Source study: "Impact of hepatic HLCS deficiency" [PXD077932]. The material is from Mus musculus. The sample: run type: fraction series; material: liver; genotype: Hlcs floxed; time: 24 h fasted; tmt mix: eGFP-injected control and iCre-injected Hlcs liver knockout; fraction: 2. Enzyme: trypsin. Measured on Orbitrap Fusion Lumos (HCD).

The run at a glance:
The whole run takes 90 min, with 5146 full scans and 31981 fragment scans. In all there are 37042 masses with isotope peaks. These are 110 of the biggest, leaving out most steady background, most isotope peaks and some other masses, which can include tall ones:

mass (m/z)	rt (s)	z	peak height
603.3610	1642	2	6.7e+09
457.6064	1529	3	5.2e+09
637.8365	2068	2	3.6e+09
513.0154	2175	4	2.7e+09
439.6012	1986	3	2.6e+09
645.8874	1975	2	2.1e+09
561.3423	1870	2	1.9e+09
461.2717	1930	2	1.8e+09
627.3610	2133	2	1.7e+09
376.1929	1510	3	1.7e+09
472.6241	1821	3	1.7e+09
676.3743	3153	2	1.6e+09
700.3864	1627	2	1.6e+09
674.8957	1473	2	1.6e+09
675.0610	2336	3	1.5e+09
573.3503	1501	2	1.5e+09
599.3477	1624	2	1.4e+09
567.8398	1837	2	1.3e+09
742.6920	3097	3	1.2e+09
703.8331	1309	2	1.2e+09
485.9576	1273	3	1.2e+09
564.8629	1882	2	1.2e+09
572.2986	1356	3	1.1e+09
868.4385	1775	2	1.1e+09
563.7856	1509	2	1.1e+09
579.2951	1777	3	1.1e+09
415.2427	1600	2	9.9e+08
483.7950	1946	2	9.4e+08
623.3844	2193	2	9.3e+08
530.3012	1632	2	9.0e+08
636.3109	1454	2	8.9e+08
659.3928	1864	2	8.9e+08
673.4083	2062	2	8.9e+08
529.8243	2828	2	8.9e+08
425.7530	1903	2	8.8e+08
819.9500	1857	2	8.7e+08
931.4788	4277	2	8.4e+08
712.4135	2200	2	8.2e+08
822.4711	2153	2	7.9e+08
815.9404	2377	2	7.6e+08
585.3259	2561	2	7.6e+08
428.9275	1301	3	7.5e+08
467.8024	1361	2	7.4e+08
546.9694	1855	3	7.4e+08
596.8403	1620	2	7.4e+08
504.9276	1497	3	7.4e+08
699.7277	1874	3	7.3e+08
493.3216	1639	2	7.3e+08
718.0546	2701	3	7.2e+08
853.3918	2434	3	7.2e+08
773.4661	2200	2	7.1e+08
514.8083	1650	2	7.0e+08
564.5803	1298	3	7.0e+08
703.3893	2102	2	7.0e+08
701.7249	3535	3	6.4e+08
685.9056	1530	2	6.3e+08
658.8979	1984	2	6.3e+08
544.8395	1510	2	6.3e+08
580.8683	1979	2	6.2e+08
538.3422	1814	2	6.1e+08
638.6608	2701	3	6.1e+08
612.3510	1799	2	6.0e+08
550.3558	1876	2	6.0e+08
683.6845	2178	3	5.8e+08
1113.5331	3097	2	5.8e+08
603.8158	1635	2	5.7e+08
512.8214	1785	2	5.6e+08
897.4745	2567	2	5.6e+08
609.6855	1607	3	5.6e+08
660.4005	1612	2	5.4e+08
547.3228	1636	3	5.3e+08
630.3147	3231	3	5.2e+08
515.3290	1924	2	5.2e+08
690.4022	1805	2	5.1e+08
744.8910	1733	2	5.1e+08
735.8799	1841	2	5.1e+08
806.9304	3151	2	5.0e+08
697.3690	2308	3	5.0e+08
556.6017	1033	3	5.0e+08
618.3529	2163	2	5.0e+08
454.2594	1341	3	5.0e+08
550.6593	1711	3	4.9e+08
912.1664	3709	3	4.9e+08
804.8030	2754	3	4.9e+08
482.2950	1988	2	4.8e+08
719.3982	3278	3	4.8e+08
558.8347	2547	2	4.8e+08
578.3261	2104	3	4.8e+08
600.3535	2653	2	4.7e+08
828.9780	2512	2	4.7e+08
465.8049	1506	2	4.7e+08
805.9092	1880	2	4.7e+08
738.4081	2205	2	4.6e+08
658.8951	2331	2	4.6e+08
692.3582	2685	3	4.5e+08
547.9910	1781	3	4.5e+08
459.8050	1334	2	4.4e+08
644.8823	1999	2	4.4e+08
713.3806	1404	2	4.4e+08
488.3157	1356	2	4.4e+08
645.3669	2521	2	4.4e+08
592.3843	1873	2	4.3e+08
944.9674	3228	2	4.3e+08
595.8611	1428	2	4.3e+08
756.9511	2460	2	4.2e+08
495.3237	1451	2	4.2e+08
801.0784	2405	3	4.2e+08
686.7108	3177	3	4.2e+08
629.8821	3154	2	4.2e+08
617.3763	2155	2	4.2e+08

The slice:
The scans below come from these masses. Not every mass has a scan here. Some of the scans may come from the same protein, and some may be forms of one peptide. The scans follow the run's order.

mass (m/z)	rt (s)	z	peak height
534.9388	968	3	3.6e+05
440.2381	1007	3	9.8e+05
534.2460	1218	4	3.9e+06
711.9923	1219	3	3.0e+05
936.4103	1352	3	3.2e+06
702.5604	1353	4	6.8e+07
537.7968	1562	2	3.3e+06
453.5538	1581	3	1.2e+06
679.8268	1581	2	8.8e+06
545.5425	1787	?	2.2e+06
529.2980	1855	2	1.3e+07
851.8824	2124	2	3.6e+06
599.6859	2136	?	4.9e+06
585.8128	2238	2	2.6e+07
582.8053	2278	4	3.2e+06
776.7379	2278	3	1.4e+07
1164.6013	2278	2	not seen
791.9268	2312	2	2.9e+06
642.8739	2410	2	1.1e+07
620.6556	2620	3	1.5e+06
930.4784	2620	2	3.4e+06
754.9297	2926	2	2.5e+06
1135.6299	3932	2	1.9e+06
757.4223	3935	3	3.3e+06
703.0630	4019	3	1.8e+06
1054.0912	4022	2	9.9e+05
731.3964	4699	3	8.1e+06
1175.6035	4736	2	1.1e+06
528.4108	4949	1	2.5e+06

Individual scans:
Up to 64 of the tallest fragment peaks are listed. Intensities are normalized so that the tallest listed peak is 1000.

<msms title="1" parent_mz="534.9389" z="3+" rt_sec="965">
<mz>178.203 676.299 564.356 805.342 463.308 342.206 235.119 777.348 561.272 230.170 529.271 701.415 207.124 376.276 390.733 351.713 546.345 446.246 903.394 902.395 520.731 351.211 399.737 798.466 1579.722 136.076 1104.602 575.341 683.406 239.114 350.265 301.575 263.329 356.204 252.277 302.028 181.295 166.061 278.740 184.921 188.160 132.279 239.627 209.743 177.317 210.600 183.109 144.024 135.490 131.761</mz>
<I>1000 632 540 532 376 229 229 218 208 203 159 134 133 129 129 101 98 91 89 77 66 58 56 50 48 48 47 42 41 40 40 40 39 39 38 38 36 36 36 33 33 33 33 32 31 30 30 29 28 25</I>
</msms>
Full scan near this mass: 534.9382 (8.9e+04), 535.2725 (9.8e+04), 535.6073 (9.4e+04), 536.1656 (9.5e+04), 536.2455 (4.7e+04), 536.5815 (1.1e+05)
Candidate: [TMT6plex]-TDDDEPHTSK[TMT6plex] [secure, 99%]
Protein: Inositol hexakisphosphate and diphosphoinositol-pentakisphosphate kinase 2 (Ppip5k2, Q6ZQB6)
Ions assigned: 207.124 is PH-CO internal; 230.170 is intact tag; 235.119 is PH internal; 239.114 is HT internal; 342.206 is y_4-H2O²⁺; 351.211 is y_4²⁺; 376.276 is y_1; 390.733 is y_5-H2O²⁺; 399.737 is y_5²⁺; 446.246 is b_2; 463.308 is y_2; 546.345 is y_3-H2O; 561.272 is b_3; 564.356 is y_3; 676.299 is b_4; 683.406 is y_4-H2O; 701.415 is y_4; 777.348 is a_5; 798.466 is y_5; 805.342 is b_5; 902.395 is b_6

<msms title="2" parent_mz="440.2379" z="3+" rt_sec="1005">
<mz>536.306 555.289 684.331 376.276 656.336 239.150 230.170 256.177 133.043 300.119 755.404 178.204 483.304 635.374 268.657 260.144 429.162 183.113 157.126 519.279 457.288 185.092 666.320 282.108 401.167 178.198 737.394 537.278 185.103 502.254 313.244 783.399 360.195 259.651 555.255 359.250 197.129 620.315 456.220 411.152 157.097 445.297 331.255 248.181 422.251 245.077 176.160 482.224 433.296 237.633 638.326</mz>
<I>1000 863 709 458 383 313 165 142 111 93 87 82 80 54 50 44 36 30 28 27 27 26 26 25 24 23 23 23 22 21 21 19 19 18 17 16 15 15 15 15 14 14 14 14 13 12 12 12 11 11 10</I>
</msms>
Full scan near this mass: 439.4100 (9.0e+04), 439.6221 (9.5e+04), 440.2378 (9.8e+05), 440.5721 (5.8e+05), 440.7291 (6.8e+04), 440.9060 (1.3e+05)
Candidate: VRPSDEVC[Carbamidomethyl]K[TMT6plex] [secure, 99%]
Protein: Cystathionine beta-synthase (Cbs, Q91WT9)
Ions assigned: 133.043 is immonium C(cam); 157.097 is PS-CO internal; 185.092 is PS internal; 230.170 is intact tag; 239.150 is b_2-NH3; 245.077 is DE internal; 256.177 is b_2; 260.144 is y_2-NH3²⁺; 268.657 is y_2²⁺; 282.108 is PSD-H2O internal; 300.119 is PSD internal; 359.250 is y_1-NH3; 376.276 is y_1; 422.251 is b_4-H2O; 429.162 is PSDE internal; 456.220 is RPSD internal; 519.279 is y_2-NH3; 536.306 is y_2; 537.278 is b_5-H2O; 555.289 is b_5; 635.374 is y_3; 656.336 is a_6; 666.320 is b_6-H2O; 684.331 is b_6; 755.404 is a_7; 783.399 is b_7

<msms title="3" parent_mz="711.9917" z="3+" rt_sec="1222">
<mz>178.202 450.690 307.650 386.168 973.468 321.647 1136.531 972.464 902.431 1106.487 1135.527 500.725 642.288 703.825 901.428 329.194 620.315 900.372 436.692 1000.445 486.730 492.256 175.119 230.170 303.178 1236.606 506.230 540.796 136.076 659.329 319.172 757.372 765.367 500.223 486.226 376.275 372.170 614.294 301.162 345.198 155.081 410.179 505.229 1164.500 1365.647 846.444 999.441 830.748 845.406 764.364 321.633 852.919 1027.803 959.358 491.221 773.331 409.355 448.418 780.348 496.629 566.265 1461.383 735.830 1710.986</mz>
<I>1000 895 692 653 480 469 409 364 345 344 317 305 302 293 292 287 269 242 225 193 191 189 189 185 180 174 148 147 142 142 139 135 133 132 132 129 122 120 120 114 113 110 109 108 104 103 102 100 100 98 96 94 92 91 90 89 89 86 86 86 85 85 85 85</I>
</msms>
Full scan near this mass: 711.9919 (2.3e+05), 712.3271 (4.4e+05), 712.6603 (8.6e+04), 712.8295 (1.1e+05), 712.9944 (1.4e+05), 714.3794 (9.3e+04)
Candidate: [TMT6plex]-DC[Carbamidomethyl]HEEVYAGSHQYPGR [secure, 99%]
Protein: Golgi resident protein GCP60 (Acbd3, Q8BMP6)
Ions assigned: 136.076 is immonium Y; 155.081 is PG internal; 175.119 is y_1; 230.170 is intact tag; 321.647 is b_3²⁺; 329.194 is y_3; 345.198 is b_1; 386.168 is b_4²⁺; 410.179 is GSHQ internal; 450.690 is b_5²⁺; 491.221 is b_6-H2O²⁺; 492.256 is y_4; 500.223 is b_6²⁺; 505.229 is b_2; 614.294 is a_3; 620.315 is y_5; 642.288 is b_3; 757.372 is y_6; 900.372 is b_5; 901.428 is y_8; 972.464 is y_9; 999.441 is b_6; 1135.527 is y_10; 1136.531 is y_10 M+1

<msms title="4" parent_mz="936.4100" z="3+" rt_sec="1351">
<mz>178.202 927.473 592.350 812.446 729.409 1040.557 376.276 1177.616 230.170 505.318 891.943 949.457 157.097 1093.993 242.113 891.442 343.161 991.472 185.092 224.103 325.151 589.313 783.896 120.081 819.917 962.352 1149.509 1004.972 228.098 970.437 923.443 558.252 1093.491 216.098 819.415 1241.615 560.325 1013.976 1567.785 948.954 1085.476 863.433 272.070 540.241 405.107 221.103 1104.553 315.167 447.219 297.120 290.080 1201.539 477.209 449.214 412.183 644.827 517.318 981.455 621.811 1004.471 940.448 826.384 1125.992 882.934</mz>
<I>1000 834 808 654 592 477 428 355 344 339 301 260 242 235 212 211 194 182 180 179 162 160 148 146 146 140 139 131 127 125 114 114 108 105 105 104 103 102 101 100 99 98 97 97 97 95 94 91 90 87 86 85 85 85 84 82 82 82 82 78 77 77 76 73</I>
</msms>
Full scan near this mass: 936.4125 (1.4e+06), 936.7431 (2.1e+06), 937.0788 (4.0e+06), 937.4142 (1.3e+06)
Candidate: PSGTSQC[Carbamidomethyl]EDGSAGGFQHLDM[Oxidation]HSEK[TMT6plex] [secure, 99%]
Protein: Cystathionine beta-synthase (Cbs, Q91WT9)
Ions assigned: 120.081 is immonium F; 157.097 is a_2; 185.092 is b_2; 216.098 is GSA internal; 224.103 is b_3-H2O; 230.170 is intact tag; 242.113 is b_3; 315.167 is a_4; 325.151 is b_4-H2O; 343.161 is b_4; 376.276 is y_1; 405.107 is C[Carbamidomethyl]ED internal; 412.183 is b_5-H2O; 505.318 is y_2; 540.241 is b_6-H2O; 558.252 is b_6; 592.350 is y_3; 729.409 is y_4; 812.446 is y_5-CH4SO; 891.442 is y_15-CH4SO²⁺; 891.943 is y_15-CH4SO²⁺ M+1; 923.443 is y_15²⁺; 927.473 is y_6-CH4SO; 962.352 is b_9; 991.472 is y_6; 1040.557 is y_7-CH4SO; 1104.553 is y_7; 1177.616 is y_8-CH4SO; 1241.615 is y_8

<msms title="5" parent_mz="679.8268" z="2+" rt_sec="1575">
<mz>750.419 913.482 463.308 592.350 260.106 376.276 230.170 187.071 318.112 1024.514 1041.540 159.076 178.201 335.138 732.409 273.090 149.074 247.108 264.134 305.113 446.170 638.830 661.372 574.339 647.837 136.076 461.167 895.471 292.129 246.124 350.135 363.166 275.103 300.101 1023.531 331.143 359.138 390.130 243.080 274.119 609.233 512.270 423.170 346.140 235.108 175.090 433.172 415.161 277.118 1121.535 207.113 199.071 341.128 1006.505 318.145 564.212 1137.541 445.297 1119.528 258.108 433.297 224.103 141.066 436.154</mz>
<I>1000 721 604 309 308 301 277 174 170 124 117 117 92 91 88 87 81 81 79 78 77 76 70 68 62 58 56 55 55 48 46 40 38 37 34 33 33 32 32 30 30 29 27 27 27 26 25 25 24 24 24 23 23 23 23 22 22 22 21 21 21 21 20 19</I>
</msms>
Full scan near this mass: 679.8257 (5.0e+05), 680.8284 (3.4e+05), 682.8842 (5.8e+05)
Candidate: DAMQYASESK[TMT6plex] [secure, 99%]
Protein: Clathrin heavy chain 1 (Cltc, Q68FD5)
Ions assigned: 136.076 is immonium Y; 159.076 is a_2; 187.071 is b_2; 207.113 is YA-CO internal; 230.170 is intact tag; 235.108 is YA internal; 260.106 is MQ internal; 264.134 is QY-CO internal; 292.129 is QY internal; 300.101 is b_3-H2O; 318.112 is b_3; 331.143 is AMQ internal; 363.166 is QYA internal; 376.276 is y_1; 423.170 is MQY internal; 445.297 is y_2-H2O; 446.170 is b_4; 463.308 is y_2; 512.270 is y_7-H2O²⁺; 574.339 is y_3-H2O; 592.350 is y_3; 609.233 is b_5; 661.372 is y_4-H2O; 732.409 is y_5-H2O; 750.419 is y_5; 895.471 is y_6-H2O; 913.482 is y_6; 1023.531 is y_7-H2O; 1024.514 is y_7-NH3; 1041.540 is y_7

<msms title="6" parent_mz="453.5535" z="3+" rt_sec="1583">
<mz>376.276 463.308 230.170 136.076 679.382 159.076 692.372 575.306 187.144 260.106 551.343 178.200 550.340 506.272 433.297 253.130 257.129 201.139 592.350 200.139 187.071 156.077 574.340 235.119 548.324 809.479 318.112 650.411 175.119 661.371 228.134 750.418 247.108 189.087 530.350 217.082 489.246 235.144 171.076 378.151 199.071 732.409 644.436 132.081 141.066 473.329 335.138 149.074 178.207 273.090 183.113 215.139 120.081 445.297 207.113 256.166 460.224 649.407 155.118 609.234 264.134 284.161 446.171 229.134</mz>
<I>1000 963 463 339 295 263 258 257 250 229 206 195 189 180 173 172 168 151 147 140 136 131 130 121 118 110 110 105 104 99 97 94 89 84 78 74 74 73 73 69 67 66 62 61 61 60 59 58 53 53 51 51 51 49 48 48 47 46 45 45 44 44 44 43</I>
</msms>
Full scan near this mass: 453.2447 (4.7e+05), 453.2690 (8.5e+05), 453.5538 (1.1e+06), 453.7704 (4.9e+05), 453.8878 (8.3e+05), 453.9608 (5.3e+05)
The same neutral mass as scan 5, in a different charge state and at about the same time. Recurring here: scan 5's b_2, b_3, b_4, b_5, y_1, y_2, y_3 and y_5.
Candidate: DAMQYASESK[TMT6plex] [secure, 99%]
Protein: Clathrin heavy chain 1 (Cltc, Q68FD5)
Ions assigned: 136.076 is immonium Y; 159.076 is a_2; 187.071 is b_2; 189.087 is SE-CO internal; 199.071 is SE-H2O internal; 217.082 is SE internal; 230.170 is intact tag; 260.106 is MQ internal; 318.112 is b_3; 376.276 is y_1; 445.297 is y_2-H2O; 446.171 is b_4; 463.308 is y_2; 574.340 is y_3-H2O; 592.350 is y_3; 609.234 is b_5; 661.371 is y_4-H2O; 679.382 is y_4; 732.409 is y_5-H2O; 750.418 is y_5

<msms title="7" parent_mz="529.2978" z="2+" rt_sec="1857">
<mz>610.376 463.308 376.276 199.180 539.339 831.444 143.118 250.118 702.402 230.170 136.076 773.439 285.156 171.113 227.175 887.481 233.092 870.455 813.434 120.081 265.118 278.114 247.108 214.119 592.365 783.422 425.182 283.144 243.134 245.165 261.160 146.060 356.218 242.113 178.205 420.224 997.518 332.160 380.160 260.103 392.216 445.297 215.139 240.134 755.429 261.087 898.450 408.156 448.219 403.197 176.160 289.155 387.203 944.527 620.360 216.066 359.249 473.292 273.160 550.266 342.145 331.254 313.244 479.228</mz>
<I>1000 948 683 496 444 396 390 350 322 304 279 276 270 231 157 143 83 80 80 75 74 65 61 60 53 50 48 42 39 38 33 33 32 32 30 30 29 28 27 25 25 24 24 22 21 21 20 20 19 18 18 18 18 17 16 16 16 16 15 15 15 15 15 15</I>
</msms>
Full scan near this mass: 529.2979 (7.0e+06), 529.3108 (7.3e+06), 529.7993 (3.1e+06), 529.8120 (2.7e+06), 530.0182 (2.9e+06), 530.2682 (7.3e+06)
Candidate: AVNYFSK[TMT6plex] [secure, 98%]
Protein: Clathrin heavy chain 1 (Cltc, Q68FD5)
Ions assigned: 120.081 is immonium F; 136.076 is immonium Y; 143.118 is a_2; 171.113 is b_2; 214.119 is VN internal; 230.170 is intact tag; 250.118 is NY-CO internal; 278.114 is NY internal; 285.156 is b_3; 359.249 is y_1-NH3; 376.276 is y_1; 420.224 is a_4; 425.182 is NYF internal; 445.297 is y_2-H2O; 448.219 is b_4; 463.308 is y_2; 592.365 is y_3-H2O; 610.376 is y_3; 755.429 is y_4-H2O; 773.439 is y_4; 870.455 is y_5-NH3; 887.481 is y_5

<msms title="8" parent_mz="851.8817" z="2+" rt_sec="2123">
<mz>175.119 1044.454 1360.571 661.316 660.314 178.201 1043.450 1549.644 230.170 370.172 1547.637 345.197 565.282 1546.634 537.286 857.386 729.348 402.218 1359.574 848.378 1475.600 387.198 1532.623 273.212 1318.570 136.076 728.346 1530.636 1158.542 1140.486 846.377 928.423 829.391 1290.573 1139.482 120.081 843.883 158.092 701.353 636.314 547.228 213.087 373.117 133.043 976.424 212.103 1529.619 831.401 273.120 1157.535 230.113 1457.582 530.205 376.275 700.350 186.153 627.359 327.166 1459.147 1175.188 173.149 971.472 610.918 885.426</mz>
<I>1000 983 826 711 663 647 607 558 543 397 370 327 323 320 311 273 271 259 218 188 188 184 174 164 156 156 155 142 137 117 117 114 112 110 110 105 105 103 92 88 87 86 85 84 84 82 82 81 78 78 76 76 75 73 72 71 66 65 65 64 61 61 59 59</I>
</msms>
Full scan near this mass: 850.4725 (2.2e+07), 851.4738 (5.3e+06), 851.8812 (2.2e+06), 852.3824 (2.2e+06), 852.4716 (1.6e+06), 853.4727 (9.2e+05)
Candidate: [TMT6plex]-DGYYEADLC[Carbamidomethyl]PDR [secure, 99%]
Protein: Transcription factor p65 (Rela, Q04207)
Ions assigned: 133.043 is immonium C(cam); 136.076 is immonium Y; 158.092 is y_1-NH3; 175.119 is y_1; 230.170 is intact tag; 273.120 is y_2-NH3; 345.197 is b_1; 370.172 is y_3-NH3; 373.117 is C[Carbamidomethyl]PD internal; 387.198 is y_3; 402.218 is b_2; 530.205 is y_4-NH3; 537.286 is a_3; 547.228 is y_4; 565.282 is b_3; 660.314 is y_5; 700.350 is a_4; 728.346 is b_4; 829.391 is a_5; 846.377 is y_7; 857.386 is b_5; 928.423 is b_6; 1043.450 is b_7

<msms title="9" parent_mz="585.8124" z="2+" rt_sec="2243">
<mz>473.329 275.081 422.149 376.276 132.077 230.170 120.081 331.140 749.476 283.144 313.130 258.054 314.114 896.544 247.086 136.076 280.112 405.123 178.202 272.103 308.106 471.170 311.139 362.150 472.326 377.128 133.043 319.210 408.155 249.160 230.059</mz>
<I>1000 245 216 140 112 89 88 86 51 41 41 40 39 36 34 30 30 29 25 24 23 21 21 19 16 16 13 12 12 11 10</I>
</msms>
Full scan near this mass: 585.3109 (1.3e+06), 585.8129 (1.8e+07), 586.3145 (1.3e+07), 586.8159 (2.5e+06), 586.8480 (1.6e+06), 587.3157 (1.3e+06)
Candidate: NC[Carbamidomethyl]FYIPK[TMT6plex] [probable, 90%]
Protein: Kynureninase (Kynu, Q9CXF0)
Ions assigned: 120.081 is immonium F; 133.043 is immonium C(cam); 136.076 is immonium Y; 230.170 is intact tag; 247.086 is a_2; 258.054 is b_2-NH3; 275.081 is b_2; 280.112 is C[Carbamidomethyl]F-CO internal; 283.144 is FY-CO internal; 308.106 is C[Carbamidomethyl]F internal; 311.139 is FY internal; 376.276 is y_1; 405.123 is b_3-NH3; 422.149 is b_3; 471.170 is C[Carbamidomethyl]FY internal; 473.329 is y_2; 749.476 is y_4; 896.544 is y_5

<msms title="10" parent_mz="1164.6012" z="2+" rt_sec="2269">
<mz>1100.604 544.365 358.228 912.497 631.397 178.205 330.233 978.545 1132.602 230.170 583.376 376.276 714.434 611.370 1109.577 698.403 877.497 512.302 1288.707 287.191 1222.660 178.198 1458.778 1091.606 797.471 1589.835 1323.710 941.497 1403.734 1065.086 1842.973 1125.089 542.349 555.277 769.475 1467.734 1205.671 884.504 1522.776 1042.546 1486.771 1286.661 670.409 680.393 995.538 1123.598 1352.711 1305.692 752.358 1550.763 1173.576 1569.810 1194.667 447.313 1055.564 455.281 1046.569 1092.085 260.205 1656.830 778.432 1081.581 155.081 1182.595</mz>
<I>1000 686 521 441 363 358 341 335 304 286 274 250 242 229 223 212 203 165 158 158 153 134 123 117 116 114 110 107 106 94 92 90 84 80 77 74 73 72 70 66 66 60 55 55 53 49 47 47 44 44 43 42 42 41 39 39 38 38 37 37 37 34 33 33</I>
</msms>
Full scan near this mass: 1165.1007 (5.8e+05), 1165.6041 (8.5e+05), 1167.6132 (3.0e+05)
Candidate: [TMT6plex]-GAPGVSVDM[Oxidation]NITYM[Oxidation]SPAK[TMT6plex] [secure, 99%]
Protein: Acyl-coenzyme A thioesterase 13 (Acot13, Q9CQR4)
Ions assigned: 155.081 is PG internal; 230.170 is intact tag; 287.191 is b_1; 330.233 is a_2; 358.228 is b_2; 376.276 is y_1; 447.313 is y_2; 455.281 is b_3; 512.302 is b_4; 544.365 is y_3; 555.277 is PGVSVD internal; 583.376 is a_5; 611.370 is b_5; 631.397 is y_4; 670.409 is a_6; 680.393 is b_6-H2O; 698.403 is b_6; 714.434 is y_5-CH4SO; 769.475 is a_7; 778.432 is y_5; 797.471 is b_7; 877.497 is y_6-CH4SO; 884.504 is a_8; 912.497 is b_8; 941.497 is y_6; 978.545 is y_7-CH4SO; 995.538 is b_9-CH4SO; 1042.546 is y_7; 1109.577 is b_10-CH4SO; 1132.602 is parent-CH4SO²⁺; 1173.576 is b_10; 1205.671 is y_9-CH4SO; 1222.660 is b_11-CH4SO; 1286.661 is b_11; 1323.710 is b_12-CH4SO; 1352.711 is y_10-CH4SO; 1467.734 is y_11-CH4SO; 1486.771 is b_13-CH4SO; 1522.776 is a_13; 1550.763 is b_13

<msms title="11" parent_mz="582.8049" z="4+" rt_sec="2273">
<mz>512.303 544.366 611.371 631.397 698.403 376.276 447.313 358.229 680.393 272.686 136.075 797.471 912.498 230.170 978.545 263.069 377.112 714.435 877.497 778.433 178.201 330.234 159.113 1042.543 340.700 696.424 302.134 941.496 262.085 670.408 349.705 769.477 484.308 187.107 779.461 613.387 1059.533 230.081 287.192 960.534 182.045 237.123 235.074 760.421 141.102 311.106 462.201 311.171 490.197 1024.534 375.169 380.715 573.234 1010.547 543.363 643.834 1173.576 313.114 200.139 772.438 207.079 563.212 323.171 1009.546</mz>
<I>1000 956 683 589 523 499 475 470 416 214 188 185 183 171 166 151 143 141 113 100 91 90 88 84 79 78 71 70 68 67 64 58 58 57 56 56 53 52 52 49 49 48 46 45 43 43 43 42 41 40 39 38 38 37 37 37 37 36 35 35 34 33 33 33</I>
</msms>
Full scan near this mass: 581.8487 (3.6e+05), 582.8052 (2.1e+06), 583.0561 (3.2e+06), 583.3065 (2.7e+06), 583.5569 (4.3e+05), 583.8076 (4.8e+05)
The same neutral mass as scan 10, in a different charge state and at about the same time. Shared peaks include scan 10's b_10, y_1, y_2, y_3, y_4, y_5, y_6 and y_7.
Candidate: [TMT6plex]-GAPGVSVDM[Oxidation]NITYM[Oxidation]SPAK[TMT6plex] [secure, 99%]
Protein: Acyl-coenzyme A thioesterase 13 (Acot13, Q9CQR4)
Ions assigned: 136.075 is immonium Y; 159.113 is VS-CO internal; 187.107 is VS internal; 207.079 is M[Oxidation]S-CO internal; 230.170 is intact tag; 235.074 is M[Oxidation]S internal; 262.085 is M[Oxidation]N internal; 263.069 is DM[Oxidation] internal; 272.686 is y_3²⁺; 287.192 is b_1; 302.134 is SVD internal; 311.106 is YM[Oxidation] internal; 330.234 is a_2; 358.229 is b_2; 375.169 is M[Oxidation]NI internal; 376.276 is y_1; 377.112 is DM[Oxidation]N internal; 380.715 is y_5-H2O²⁺; 447.313 is y_2; 484.308 is a_4; 490.197 is DM[Oxidation]NI internal; 512.303 is b_4; 544.366 is y_3; 611.371 is b_5; 613.387 is y_4-H2O; 631.397 is y_4; 670.408 is a_6; 680.393 is b_6-H2O; 698.403 is b_6; 714.435 is y_5-CH4SO; 760.421 is y_5-H2O; 769.477 is a_7; 778.433 is y_5; 779.461 is b_7-H2O; 797.471 is b_7; 877.497 is y_6-CH4SO; 912.498 is b_8; 941.496 is y_6; 978.545 is y_7-CH4SO; 1024.534 is y_7-H2O; 1042.543 is y_7; 1059.533 is b_9; 1173.576 is b_10

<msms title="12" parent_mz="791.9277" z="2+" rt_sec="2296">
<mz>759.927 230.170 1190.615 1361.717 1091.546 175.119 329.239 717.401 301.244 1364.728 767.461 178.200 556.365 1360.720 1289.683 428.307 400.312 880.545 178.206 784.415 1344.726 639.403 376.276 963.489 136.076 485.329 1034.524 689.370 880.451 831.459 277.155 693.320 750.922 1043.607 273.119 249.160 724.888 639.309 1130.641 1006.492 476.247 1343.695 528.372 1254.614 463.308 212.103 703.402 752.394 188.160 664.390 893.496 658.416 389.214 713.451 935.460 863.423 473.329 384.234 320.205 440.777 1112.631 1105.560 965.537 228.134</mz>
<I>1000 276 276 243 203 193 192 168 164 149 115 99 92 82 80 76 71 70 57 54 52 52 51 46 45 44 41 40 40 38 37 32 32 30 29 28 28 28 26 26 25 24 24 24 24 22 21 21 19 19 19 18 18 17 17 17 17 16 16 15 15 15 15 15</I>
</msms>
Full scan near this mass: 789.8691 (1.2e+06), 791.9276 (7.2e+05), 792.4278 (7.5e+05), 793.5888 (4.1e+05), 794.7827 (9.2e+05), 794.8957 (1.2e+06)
Candidate: [TMT6plex]-VVGAM[Oxidation]QLYSVDR [secure, 99%]
Protein: Clathrin heavy chain 1 (Cltc, Q68FD5)
Ions assigned: 136.076 is immonium Y; 175.119 is y_1; 228.134 is VGA internal; 230.170 is intact tag; 273.119 is y_2-NH3; 301.244 is a_1; 329.239 is b_1; 389.214 is y_3; 400.312 is a_2; 428.307 is b_2; 476.247 is y_4; 485.329 is b_3; 528.372 is a_4; 556.365 is b_4; 639.309 is y_5; 639.403 is b_5-CH4SO; 703.402 is b_5; 752.394 is y_6; 759.927 is parent-CH4SO²⁺; 767.461 is b_6-CH4SO; 831.459 is b_6; 863.423 is y_7-NH3; 880.451 is y_7; 880.545 is b_7-CH4SO; 963.489 is y_8-CH4SO; 1034.524 is y_9-CH4SO; 1043.607 is b_8-CH4SO; 1091.546 is y_10-CH4SO; 1130.641 is b_9-CH4SO; 1190.615 is y_11-CH4SO; 1254.614 is y_11

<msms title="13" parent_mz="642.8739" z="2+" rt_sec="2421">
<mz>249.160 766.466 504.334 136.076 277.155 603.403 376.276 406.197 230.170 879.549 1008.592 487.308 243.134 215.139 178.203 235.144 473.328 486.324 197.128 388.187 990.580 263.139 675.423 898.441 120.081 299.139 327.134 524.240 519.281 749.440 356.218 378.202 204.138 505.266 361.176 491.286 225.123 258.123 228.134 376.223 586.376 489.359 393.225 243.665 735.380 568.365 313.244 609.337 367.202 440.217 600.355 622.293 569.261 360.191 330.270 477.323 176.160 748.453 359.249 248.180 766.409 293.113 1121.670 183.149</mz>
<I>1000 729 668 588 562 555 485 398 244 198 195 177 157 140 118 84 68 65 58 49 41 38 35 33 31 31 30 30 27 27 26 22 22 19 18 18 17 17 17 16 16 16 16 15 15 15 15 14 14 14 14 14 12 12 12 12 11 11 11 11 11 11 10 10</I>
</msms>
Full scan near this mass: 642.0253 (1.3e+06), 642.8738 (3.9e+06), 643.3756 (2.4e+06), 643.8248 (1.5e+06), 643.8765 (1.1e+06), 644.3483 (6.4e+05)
Candidate: YIEIYVQK[TMT6plex] [secure, 99%]
Protein: Clathrin heavy chain 1 (Cltc, Q68FD5)
Ions assigned: 136.076 is immonium Y; 215.139 is IE-CO internal; 225.123 is IE-H2O internal; 228.134 is VQ internal; 230.170 is intact tag; 235.144 is YV-CO internal; 243.134 is IE internal; 249.160 is a_2; 263.139 is YV internal; 277.155 is b_2; 356.218 is IEI internal; 359.249 is y_1-NH3; 376.223 is IYV internal; 376.276 is y_1; 378.202 is a_3; 388.187 is b_3-H2O; 406.197 is b_3; 486.324 is y_2-H2O; 487.308 is y_2-NH3; 491.286 is a_4; 504.334 is y_2; 505.266 is EIYV internal; 519.281 is b_4; 586.376 is y_3-NH3; 603.403 is y_3; 748.453 is y_4-H2O; 749.440 is y_4-NH3; 766.466 is y_4; 879.549 is y_5; 990.580 is y_6-H2O; 1008.592 is y_6; 1121.670 is y_7

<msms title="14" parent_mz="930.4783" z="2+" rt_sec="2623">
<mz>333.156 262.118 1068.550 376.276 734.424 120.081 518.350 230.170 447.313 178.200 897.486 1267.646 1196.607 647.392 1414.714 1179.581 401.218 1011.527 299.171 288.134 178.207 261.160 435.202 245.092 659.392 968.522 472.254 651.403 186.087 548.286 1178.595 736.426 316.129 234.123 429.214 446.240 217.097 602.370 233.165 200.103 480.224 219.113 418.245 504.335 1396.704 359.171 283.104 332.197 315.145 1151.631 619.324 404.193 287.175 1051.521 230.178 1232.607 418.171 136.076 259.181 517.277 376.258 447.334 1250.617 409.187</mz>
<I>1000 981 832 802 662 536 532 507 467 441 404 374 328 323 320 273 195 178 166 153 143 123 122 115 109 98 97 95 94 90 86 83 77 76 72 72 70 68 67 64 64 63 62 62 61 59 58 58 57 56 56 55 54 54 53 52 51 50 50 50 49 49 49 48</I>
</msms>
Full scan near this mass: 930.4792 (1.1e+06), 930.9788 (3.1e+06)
Candidate: FNALFAQGNYSEAAK[TMT6plex] [secure, 99%]
Protein: Clathrin heavy chain 1 (Cltc, Q68FD5)
Ions assigned: 120.081 is immonium F; 136.076 is immonium Y; 186.087 is NA internal; 200.103 is AQ internal; 219.113 is FA internal; 230.170 is intact tag; 233.165 is LF-CO internal; 234.123 is a_2; 245.092 is b_2-NH3; 261.160 is LF internal; 262.118 is b_2; 299.171 is NAL internal; 315.145 is b_3-H2O; 316.129 is b_3-NH3; 332.197 is ALF internal; 333.156 is b_3; 376.276 is y_1; 404.193 is FAQG internal; 418.245 is a_4; 429.214 is b_4-NH3; 446.240 is b_4; 447.313 is y_2; 518.350 is y_3; 647.392 is y_4; 734.424 is y_5; 897.486 is y_6; 1011.527 is y_7; 1051.521 is y_8-NH3; 1068.550 is y_8; 1178.595 is y_9-H2O; 1179.581 is y_9-NH3; 1196.607 is y_9; 1250.617 is y_10-NH3; 1267.646 is y_10; 1396.704 is y_11-H2O; 1414.714 is y_11

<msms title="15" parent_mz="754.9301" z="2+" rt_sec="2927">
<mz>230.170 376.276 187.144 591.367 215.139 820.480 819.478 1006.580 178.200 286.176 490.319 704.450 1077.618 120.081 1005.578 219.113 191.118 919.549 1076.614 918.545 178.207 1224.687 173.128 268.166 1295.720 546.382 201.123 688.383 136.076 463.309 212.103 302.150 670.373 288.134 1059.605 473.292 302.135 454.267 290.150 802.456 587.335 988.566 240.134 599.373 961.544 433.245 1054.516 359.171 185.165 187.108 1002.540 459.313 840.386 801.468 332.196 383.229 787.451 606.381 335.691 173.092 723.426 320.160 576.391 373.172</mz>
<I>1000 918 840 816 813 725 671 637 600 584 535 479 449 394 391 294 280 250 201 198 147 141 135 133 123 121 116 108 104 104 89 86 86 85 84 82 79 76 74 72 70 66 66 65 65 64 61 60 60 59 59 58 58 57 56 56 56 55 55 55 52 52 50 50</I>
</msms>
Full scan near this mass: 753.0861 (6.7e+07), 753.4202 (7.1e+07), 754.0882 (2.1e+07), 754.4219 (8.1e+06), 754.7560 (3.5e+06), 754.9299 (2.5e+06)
Candidate: TLAFASVDLTNK[TMT6plex] [secure, 99%]
Protein: Acyl-coenzyme A thioesterase 13 (Acot13, Q9CQR4)
Ions assigned: 120.081 is immonium F; 187.108 is SV internal; 187.144 is a_2; 191.118 is AF-CO internal; 215.139 is b_2; 219.113 is AF internal; 230.170 is intact tag; 268.166 is b_3-H2O; 286.176 is b_3; 290.150 is AFA internal; 302.135 is SVD internal; 332.196 is LAF internal; 373.172 is ASVD internal; 376.276 is y_1; 433.245 is b_4; 473.292 is y_2-NH3; 490.319 is y_2; 591.367 is y_3; 704.450 is y_4; 801.468 is y_5-H2O; 802.456 is y_5-NH3; 819.478 is y_5; 918.545 is y_6; 1005.578 is y_7; 1076.614 is y_8

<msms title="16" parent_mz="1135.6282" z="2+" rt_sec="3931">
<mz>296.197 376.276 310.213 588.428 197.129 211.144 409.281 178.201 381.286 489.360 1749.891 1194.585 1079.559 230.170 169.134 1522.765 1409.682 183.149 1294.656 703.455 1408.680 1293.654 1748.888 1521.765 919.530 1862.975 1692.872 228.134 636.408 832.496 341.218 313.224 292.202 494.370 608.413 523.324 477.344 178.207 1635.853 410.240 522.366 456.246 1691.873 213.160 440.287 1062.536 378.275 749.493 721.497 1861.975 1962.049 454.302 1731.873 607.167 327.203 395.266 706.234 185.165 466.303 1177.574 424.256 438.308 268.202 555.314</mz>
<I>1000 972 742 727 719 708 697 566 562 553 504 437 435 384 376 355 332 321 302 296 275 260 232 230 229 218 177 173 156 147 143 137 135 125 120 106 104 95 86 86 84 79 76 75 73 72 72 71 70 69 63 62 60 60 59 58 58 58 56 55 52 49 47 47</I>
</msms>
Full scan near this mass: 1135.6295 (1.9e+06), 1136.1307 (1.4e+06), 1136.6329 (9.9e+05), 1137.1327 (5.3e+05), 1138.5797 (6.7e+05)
Candidate: LPVVIGGLLDVDC[Carbamidomethyl]SEDVIK[TMT6plex] [secure, 99%]
Protein: Clathrin heavy chain 1 (Cltc, Q68FD5)
Ions assigned: 169.134 is PV-CO internal; 183.149 is a_2; 185.165 is VI-CO internal; 197.129 is PV internal; 211.144 is b_2; 213.160 is VI internal; 228.134 is IGG internal; 230.170 is intact tag; 292.202 is b_3-H2O; 296.197 is PVV internal; 310.213 is b_3; 327.203 is VIGG internal; 341.218 is IGGL internal; 376.276 is y_1; 381.286 is a_4; 409.281 is b_4; 466.303 is PVVIG internal; 489.360 is y_2; 494.370 is a_5; 522.366 is b_5; 523.324 is PVVIGG internal; 588.428 is y_3; 608.413 is a_7; 636.408 is b_7; 703.455 is y_4; 721.497 is a_8; 749.493 is b_8; 832.496 is y_5; 919.530 is y_6; 1062.536 is y_7-NH3; 1079.559 is y_7; 1194.585 is y_8; 1293.654 is y_9; 1294.656 is y_9 M+1; 1408.680 is y_10; 1409.682 is y_10 M+1; 1521.765 is y_11; 1522.765 is y_11 M+1; 1691.873 is y_13; 1731.873 is y_14-NH3; 1748.888 is y_14; 1861.975 is y_15

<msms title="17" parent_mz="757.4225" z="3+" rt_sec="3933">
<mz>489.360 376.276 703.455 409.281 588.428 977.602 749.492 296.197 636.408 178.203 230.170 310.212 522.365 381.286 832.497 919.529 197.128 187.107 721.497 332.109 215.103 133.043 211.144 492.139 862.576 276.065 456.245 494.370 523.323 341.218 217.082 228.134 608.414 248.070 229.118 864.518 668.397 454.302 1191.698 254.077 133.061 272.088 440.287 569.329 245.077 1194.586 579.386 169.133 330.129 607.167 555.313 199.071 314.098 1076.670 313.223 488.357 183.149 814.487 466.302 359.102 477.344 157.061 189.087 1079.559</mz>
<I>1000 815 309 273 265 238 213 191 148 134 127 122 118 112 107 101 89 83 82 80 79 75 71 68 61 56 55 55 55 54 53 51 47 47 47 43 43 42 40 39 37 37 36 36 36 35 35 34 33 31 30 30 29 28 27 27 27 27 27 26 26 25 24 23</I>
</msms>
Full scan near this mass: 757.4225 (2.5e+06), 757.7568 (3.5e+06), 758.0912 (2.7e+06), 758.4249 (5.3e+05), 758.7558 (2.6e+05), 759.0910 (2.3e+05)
Same neutral mass as scan 16, at another charge and at about the same time. The peaks in common include scan 16's y_1, y_2, y_3, y_4, y_5, y_6, y_7 and y_8.
Candidate: LPVVIGGLLDVDC[Carbamidomethyl]SEDVIK[TMT6plex] [secure, 99%]
Protein: Clathrin heavy chain 1 (Cltc, Q68FD5)
Ions assigned: 133.043 is immonium C(cam); 169.133 is PV-CO internal; 183.149 is a_2; 187.107 is DV-CO internal; 189.087 is SE-CO internal; 197.128 is PV internal; 199.071 is SE-H2O internal; 211.144 is b_2; 215.103 is DV internal; 217.082 is SE internal; 228.134 is IGG internal; 229.118 is LD internal; 230.170 is intact tag; 245.077 is ED internal; 248.070 is C[Carbamidomethyl]S internal; 276.065 is DC[Carbamidomethyl] internal; 296.197 is PVV internal; 310.212 is b_3; 314.098 is SED-H2O internal; 330.129 is DVD internal; 332.109 is SED internal; 341.218 is IGGL internal; 376.276 is y_1; 381.286 is a_4; 409.281 is b_4; 466.302 is PVVIG internal; 489.360 is y_2; 492.139 is DC[Carbamidomethyl]SE internal; 494.370 is a_5; 522.365 is b_5; 523.323 is PVVIGG internal; 579.386 is b_6; 588.428 is y_3; 608.414 is a_7; 636.408 is b_7; 703.455 is y_4; 721.497 is a_8; 749.492 is b_8; 814.487 is y_5-H2O; 832.497 is y_5; 862.576 is b_9; 919.529 is y_6; 977.602 is b_10; 1076.670 is b_11; 1079.559 is y_7; 1191.698 is b_12; 1194.586 is y_8

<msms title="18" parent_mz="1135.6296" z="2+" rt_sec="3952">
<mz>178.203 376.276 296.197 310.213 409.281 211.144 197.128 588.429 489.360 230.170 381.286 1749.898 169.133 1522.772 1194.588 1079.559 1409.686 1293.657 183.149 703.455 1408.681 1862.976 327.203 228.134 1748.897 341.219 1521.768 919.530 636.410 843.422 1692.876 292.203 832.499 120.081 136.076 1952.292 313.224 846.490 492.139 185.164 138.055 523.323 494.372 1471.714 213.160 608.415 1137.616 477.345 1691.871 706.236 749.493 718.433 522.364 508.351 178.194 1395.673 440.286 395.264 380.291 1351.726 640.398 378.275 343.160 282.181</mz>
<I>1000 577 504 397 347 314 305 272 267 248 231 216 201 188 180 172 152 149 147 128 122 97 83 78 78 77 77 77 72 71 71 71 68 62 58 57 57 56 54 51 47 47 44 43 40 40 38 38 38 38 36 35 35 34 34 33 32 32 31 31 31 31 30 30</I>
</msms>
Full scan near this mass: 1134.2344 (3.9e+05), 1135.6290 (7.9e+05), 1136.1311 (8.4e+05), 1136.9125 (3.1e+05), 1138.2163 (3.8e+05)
Same neutral mass as scan 17, at another charge and at about the same time. Recurring here: scan 17's y_1, y_2, y_3, y_4, y_5, y_6, y_7 and y_8.
Candidate: LPVVIGGLLDVDC[Carbamidomethyl]SEDVIK[TMT6plex] [secure, 99%]
Protein: Clathrin heavy chain 1 (Cltc, Q68FD5)
Ions assigned: 169.133 is PV-CO internal; 183.149 is a_2; 185.164 is VI-CO internal; 197.128 is PV internal; 211.144 is b_2; 213.160 is VI internal; 228.134 is IGG internal; 230.170 is intact tag; 292.203 is b_3-H2O; 296.197 is PVV internal; 310.213 is b_3; 327.203 is VIGG internal; 341.219 is IGGL internal; 376.276 is y_1; 381.286 is a_4; 409.281 is b_4; 489.360 is y_2; 492.139 is DC[Carbamidomethyl]SE internal; 494.372 is a_5; 522.364 is b_5; 523.323 is PVVIGG internal; 588.429 is y_3; 608.415 is a_7; 636.410 is b_7; 703.455 is y_4; 749.493 is b_8; 832.499 is y_5; 919.530 is y_6; 1079.559 is y_7; 1194.588 is y_8; 1293.657 is y_9; 1351.726 is b_13; 1408.681 is y_10; 1409.686 is y_10 M+1; 1521.768 is y_11; 1691.871 is y_13; 1692.876 is y_13 M+1; 1748.897 is y_14

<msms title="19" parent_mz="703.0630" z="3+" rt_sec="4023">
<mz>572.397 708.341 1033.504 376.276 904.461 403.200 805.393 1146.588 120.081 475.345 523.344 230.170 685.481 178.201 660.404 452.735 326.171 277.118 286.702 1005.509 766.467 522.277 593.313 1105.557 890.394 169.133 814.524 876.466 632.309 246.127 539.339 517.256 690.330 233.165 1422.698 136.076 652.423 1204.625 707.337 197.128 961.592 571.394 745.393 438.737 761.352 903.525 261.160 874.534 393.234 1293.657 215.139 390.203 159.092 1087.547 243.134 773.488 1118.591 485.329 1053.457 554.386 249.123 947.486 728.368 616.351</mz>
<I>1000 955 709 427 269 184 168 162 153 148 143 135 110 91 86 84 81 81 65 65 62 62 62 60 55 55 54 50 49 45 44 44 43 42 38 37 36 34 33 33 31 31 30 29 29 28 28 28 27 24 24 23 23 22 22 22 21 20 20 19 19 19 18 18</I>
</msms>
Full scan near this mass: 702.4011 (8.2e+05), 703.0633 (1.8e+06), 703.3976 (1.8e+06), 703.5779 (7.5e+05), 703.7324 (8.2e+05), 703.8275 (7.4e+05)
Candidate: [TMT6plex]-YEADPVELFEIPVK[TMT6plex] [secure, 99%]
Protein: Glycerophosphocholine phosphodiesterase GPCPD1 (Gpcpd1, Q8C0L9)
Ions assigned: 120.081 is immonium F; 136.076 is immonium Y; 169.133 is PV-CO internal; 197.128 is PV internal; 215.139 is EL-CO internal; 230.170 is intact tag; 233.165 is LF-CO internal; 243.134 is EL internal; 249.123 is FE-CO internal; 261.160 is LF internal; 277.118 is FE internal; 286.702 is y_3²⁺; 326.171 is PVE internal; 376.276 is y_1; 390.203 is ELF internal; 393.234 is b_1; 475.345 is y_2; 522.277 is b_2; 554.386 is y_3-H2O; 572.397 is y_3; 593.313 is b_3; 685.481 is y_4; 690.330 is b_4-H2O; 708.341 is b_4; 805.393 is b_5; 814.524 is y_5; 876.466 is a_6; 904.461 is b_6; 961.592 is y_6; 1005.509 is a_7; 1033.504 is b_7; 1118.591 is a_8; 1146.588 is b_8; 1293.657 is b_9; 1422.698 is b_10

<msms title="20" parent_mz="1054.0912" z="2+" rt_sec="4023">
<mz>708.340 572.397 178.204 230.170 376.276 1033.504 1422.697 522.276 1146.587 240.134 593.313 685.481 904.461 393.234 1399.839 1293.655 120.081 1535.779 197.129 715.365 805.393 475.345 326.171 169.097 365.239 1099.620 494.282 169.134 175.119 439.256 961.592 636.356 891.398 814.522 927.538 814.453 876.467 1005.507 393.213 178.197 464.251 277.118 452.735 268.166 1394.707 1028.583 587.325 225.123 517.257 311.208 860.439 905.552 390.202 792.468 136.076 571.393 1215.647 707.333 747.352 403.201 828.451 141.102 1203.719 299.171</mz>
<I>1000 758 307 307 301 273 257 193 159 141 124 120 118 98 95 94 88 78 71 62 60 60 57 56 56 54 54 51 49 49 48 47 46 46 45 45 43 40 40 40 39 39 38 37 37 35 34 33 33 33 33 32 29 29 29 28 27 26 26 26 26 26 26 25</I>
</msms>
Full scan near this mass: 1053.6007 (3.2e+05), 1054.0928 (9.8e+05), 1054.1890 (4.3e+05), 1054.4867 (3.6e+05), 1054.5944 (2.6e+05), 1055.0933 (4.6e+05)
Same neutral mass as scan 19, at another charge and at about the same time. Recurring here: that scan's b_9, b_10, y_1, y_2, y_3, y_4, y_5 and y_6.
Candidate: [TMT6plex]-YEADPVELFEIPVK[TMT6plex] [secure, 99%]
Protein: Glycerophosphocholine phosphodiesterase GPCPD1 (Gpcpd1, Q8C0L9)
Ions assigned: 120.081 is immonium F; 136.076 is immonium Y; 169.134 is PV-CO internal; 197.129 is PV internal; 230.170 is intact tag; 277.118 is FE internal; 326.171 is PVE internal; 365.239 is a_1; 376.276 is y_1; 390.202 is ELF internal; 393.234 is b_1; 439.256 is PVEL internal; 475.345 is y_2; 494.282 is a_2; 522.276 is b_2; 572.397 is y_3; 593.313 is b_3; 685.481 is y_4; 708.340 is b_4; 715.365 is PVELFE internal; 805.393 is b_5; 814.522 is y_5; 876.467 is a_6; 904.461 is b_6; 961.592 is y_6; 1005.507 is a_7; 1033.504 is b_7; 1146.587 is b_8; 1203.719 is y_8; 1293.655 is b_9; 1394.707 is a_10; 1399.839 is y_10; 1422.697 is b_10; 1535.779 is b_11

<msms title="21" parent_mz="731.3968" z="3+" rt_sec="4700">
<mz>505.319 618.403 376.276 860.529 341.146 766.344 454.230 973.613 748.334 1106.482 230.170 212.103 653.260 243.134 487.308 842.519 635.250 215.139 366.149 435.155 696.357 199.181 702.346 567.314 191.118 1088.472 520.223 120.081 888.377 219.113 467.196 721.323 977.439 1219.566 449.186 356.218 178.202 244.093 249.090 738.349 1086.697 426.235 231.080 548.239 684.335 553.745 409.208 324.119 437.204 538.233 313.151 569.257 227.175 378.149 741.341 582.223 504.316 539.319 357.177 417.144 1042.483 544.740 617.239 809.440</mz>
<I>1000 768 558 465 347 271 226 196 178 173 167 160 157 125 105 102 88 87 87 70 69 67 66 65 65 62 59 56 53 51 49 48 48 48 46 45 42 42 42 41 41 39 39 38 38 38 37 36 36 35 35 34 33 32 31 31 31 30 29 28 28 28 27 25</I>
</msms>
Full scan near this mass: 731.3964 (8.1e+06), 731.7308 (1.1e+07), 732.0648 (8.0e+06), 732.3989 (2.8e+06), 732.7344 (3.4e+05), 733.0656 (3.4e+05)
Candidate: AFM[Oxidation]TADLPNELIELLEK[TMT6plex] [secure, 99%]
Protein: Clathrin heavy chain 1 (Cltc, Q68FD5)
Ions assigned: 120.081 is immonium F; 191.118 is a_2; 199.181 is LI-CO internal; 212.103 is PN internal; 215.139 is EL-CO internal; 219.113 is b_2; 227.175 is LI internal; 230.170 is intact tag; 231.080 is M[Oxidation]T-H2O internal; 243.134 is EL internal; 244.093 is NE internal; 249.090 is M[Oxidation]T internal; 341.146 is PNE internal; 356.218 is ELI internal; 357.177 is NEL internal; 366.149 is b_3; 376.276 is y_1; 435.155 is M[Oxidation]TAD internal; 449.186 is b_4-H2O; 454.230 is LPNE internal; 467.196 is b_4; 487.308 is y_6²⁺; 505.319 is y_2; 520.223 is b_5-H2O; 538.233 is b_5; 567.314 is PNELI internal; 618.403 is y_3; 635.250 is b_6-H2O; 653.260 is b_6; 696.357 is PNELIE internal; 702.346 is b_7-CH4SO; 738.349 is a_7; 748.334 is b_7-H2O; 766.344 is b_7; 842.519 is y_5-H2O; 860.529 is y_5; 973.613 is y_6; 977.439 is b_9; 1042.483 is b_10-CH4SO; 1086.697 is y_7; 1088.472 is b_10-H2O; 1106.482 is b_10; 1219.566 is b_11

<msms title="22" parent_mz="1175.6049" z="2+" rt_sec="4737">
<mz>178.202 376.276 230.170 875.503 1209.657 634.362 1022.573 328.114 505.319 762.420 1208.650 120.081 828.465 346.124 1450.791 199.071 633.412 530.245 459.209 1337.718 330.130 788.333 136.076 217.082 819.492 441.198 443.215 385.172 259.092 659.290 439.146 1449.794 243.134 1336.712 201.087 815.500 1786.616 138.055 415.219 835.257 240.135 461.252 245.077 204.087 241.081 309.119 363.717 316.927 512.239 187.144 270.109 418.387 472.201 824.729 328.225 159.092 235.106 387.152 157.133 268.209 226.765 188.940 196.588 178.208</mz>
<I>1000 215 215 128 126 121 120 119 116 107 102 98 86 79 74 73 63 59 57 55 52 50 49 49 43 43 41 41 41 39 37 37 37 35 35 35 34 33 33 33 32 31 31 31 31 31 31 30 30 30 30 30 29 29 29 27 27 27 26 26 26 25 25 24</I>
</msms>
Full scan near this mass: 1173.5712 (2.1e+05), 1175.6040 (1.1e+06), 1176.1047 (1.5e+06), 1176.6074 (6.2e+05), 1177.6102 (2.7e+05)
Candidate: DTELAEELLQWFLQEEK[TMT6plex] [secure, 99%]
Protein: Clathrin heavy chain 1 (Cltc, Q68FD5)
Ions assigned: 120.081 is immonium F; 159.092 is immonium W; 199.071 is b_2-H2O; 217.082 is b_2; 230.170 is intact tag; 328.114 is b_3-H2O; 330.130 is AEE internal; 346.124 is b_3; 376.276 is y_1; 387.152 is QEE internal; 415.219 is TELA internal; 441.198 is b_4-H2O; 443.215 is ELAE internal; 459.209 is b_4; 505.319 is y_2; 512.239 is b_5-H2O; 530.245 is b_5; 634.362 is y_3; 659.290 is b_6; 762.420 is y_4; 788.333 is b_7; 875.503 is y_5; 1022.573 is y_6; 1208.650 is y_7; 1209.657 is y_7 M+1; 1336.712 is y_8; 1337.718 is y_8 M+1; 1449.794 is y_9

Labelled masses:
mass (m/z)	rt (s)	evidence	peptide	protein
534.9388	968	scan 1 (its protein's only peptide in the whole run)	[TMT6plex]-TDDDEPHTSK[TMT6plex]	Ppip5k2 (rests on one peptide)
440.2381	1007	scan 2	VRPSDEVC[Carbamidomethyl]K[TMT6plex]	Cbs
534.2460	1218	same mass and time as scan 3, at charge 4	[TMT6plex]-DC[Carbamidomethyl]HEEVYAGSHQYPGR	Acbd3
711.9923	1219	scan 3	[TMT6plex]-DC[Carbamidomethyl]HEEVYAGSHQYPGR	Acbd3
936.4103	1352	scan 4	PSGTSQC[Carbamidomethyl]EDGSAGGFQHLDM[Oxidation]HSEK[TMT6plex]	Cbs
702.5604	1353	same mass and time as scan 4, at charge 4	PSGTSQC[Carbamidomethyl]EDGSAGGFQHLDM[Oxidation]HSEK[TMT6plex]	Cbs
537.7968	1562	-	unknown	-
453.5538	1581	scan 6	DAMQYASESK[TMT6plex]	Cltc
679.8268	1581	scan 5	DAMQYASESK[TMT6plex]	Cltc
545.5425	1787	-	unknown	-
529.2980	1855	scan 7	AVNYFSK[TMT6plex]	Cltc
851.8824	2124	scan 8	[TMT6plex]-DGYYEADLC[Carbamidomethyl]PDR	Rela
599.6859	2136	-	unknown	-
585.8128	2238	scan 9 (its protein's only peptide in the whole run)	NC[Carbamidomethyl]FYIPK[TMT6plex]	Kynu (rests on one peptide)
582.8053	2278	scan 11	[TMT6plex]-GAPGVSVDM[Oxidation]NITYM[Oxidation]SPAK[TMT6plex]	Acot13
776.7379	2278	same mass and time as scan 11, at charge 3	[TMT6plex]-GAPGVSVDM[Oxidation]NITYM[Oxidation]SPAK[TMT6plex]	Acot13
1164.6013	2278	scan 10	[TMT6plex]-GAPGVSVDM[Oxidation]NITYM[Oxidation]SPAK[TMT6plex]	Acot13
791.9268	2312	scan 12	[TMT6plex]-VVGAM[Oxidation]QLYSVDR	Cltc
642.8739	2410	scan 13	YIEIYVQK[TMT6plex]	Cltc
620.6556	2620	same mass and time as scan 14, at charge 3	FNALFAQGNYSEAAK[TMT6plex]	Cltc
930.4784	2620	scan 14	FNALFAQGNYSEAAK[TMT6plex]	Cltc
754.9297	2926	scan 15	TLAFASVDLTNK[TMT6plex]	Acot13
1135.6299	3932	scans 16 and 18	LPVVIGGLLDVDC[Carbamidomethyl]SEDVIK[TMT6plex]	Cltc
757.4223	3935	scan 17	LPVVIGGLLDVDC[Carbamidomethyl]SEDVIK[TMT6plex]	Cltc
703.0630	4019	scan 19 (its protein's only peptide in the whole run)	[TMT6plex]-YEADPVELFEIPVK[TMT6plex]	Gpcpd1 (rests on one peptide)
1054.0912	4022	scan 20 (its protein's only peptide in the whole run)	[TMT6plex]-YEADPVELFEIPVK[TMT6plex]	Gpcpd1 (rests on one peptide)
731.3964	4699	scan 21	AFM[Oxidation]TADLPNELIELLEK[TMT6plex]	Cltc
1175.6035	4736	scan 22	DTELAEELLQWFLQEEK[TMT6plex]	Cltc
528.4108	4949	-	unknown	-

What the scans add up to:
- Scans 2 and 4: 2 peptides of Cystathionine beta-synthase (Cbs, Q91WT9). These scans cover residues 2-25 and 469-477 of its 561 residues.
- Scans 5, 6, 7, 12, 13, 14, 16, 17, 18, 21 and 22: 8 peptides of Clathrin heavy chain 1 (Cltc, Q68FD5). These scans cover residues 177-188, 368-382, 799-806, 812-830, 994-1010, 1435-1441 and 1536-1562 of its 1675 residues.
- Scans 10, 11 and 15: 2 peptides of Acyl-coenzyme A thioesterase 13 (Acot13, Q9CQR4). These scans cover residues 78-95 and 112-123 of its 140 residues.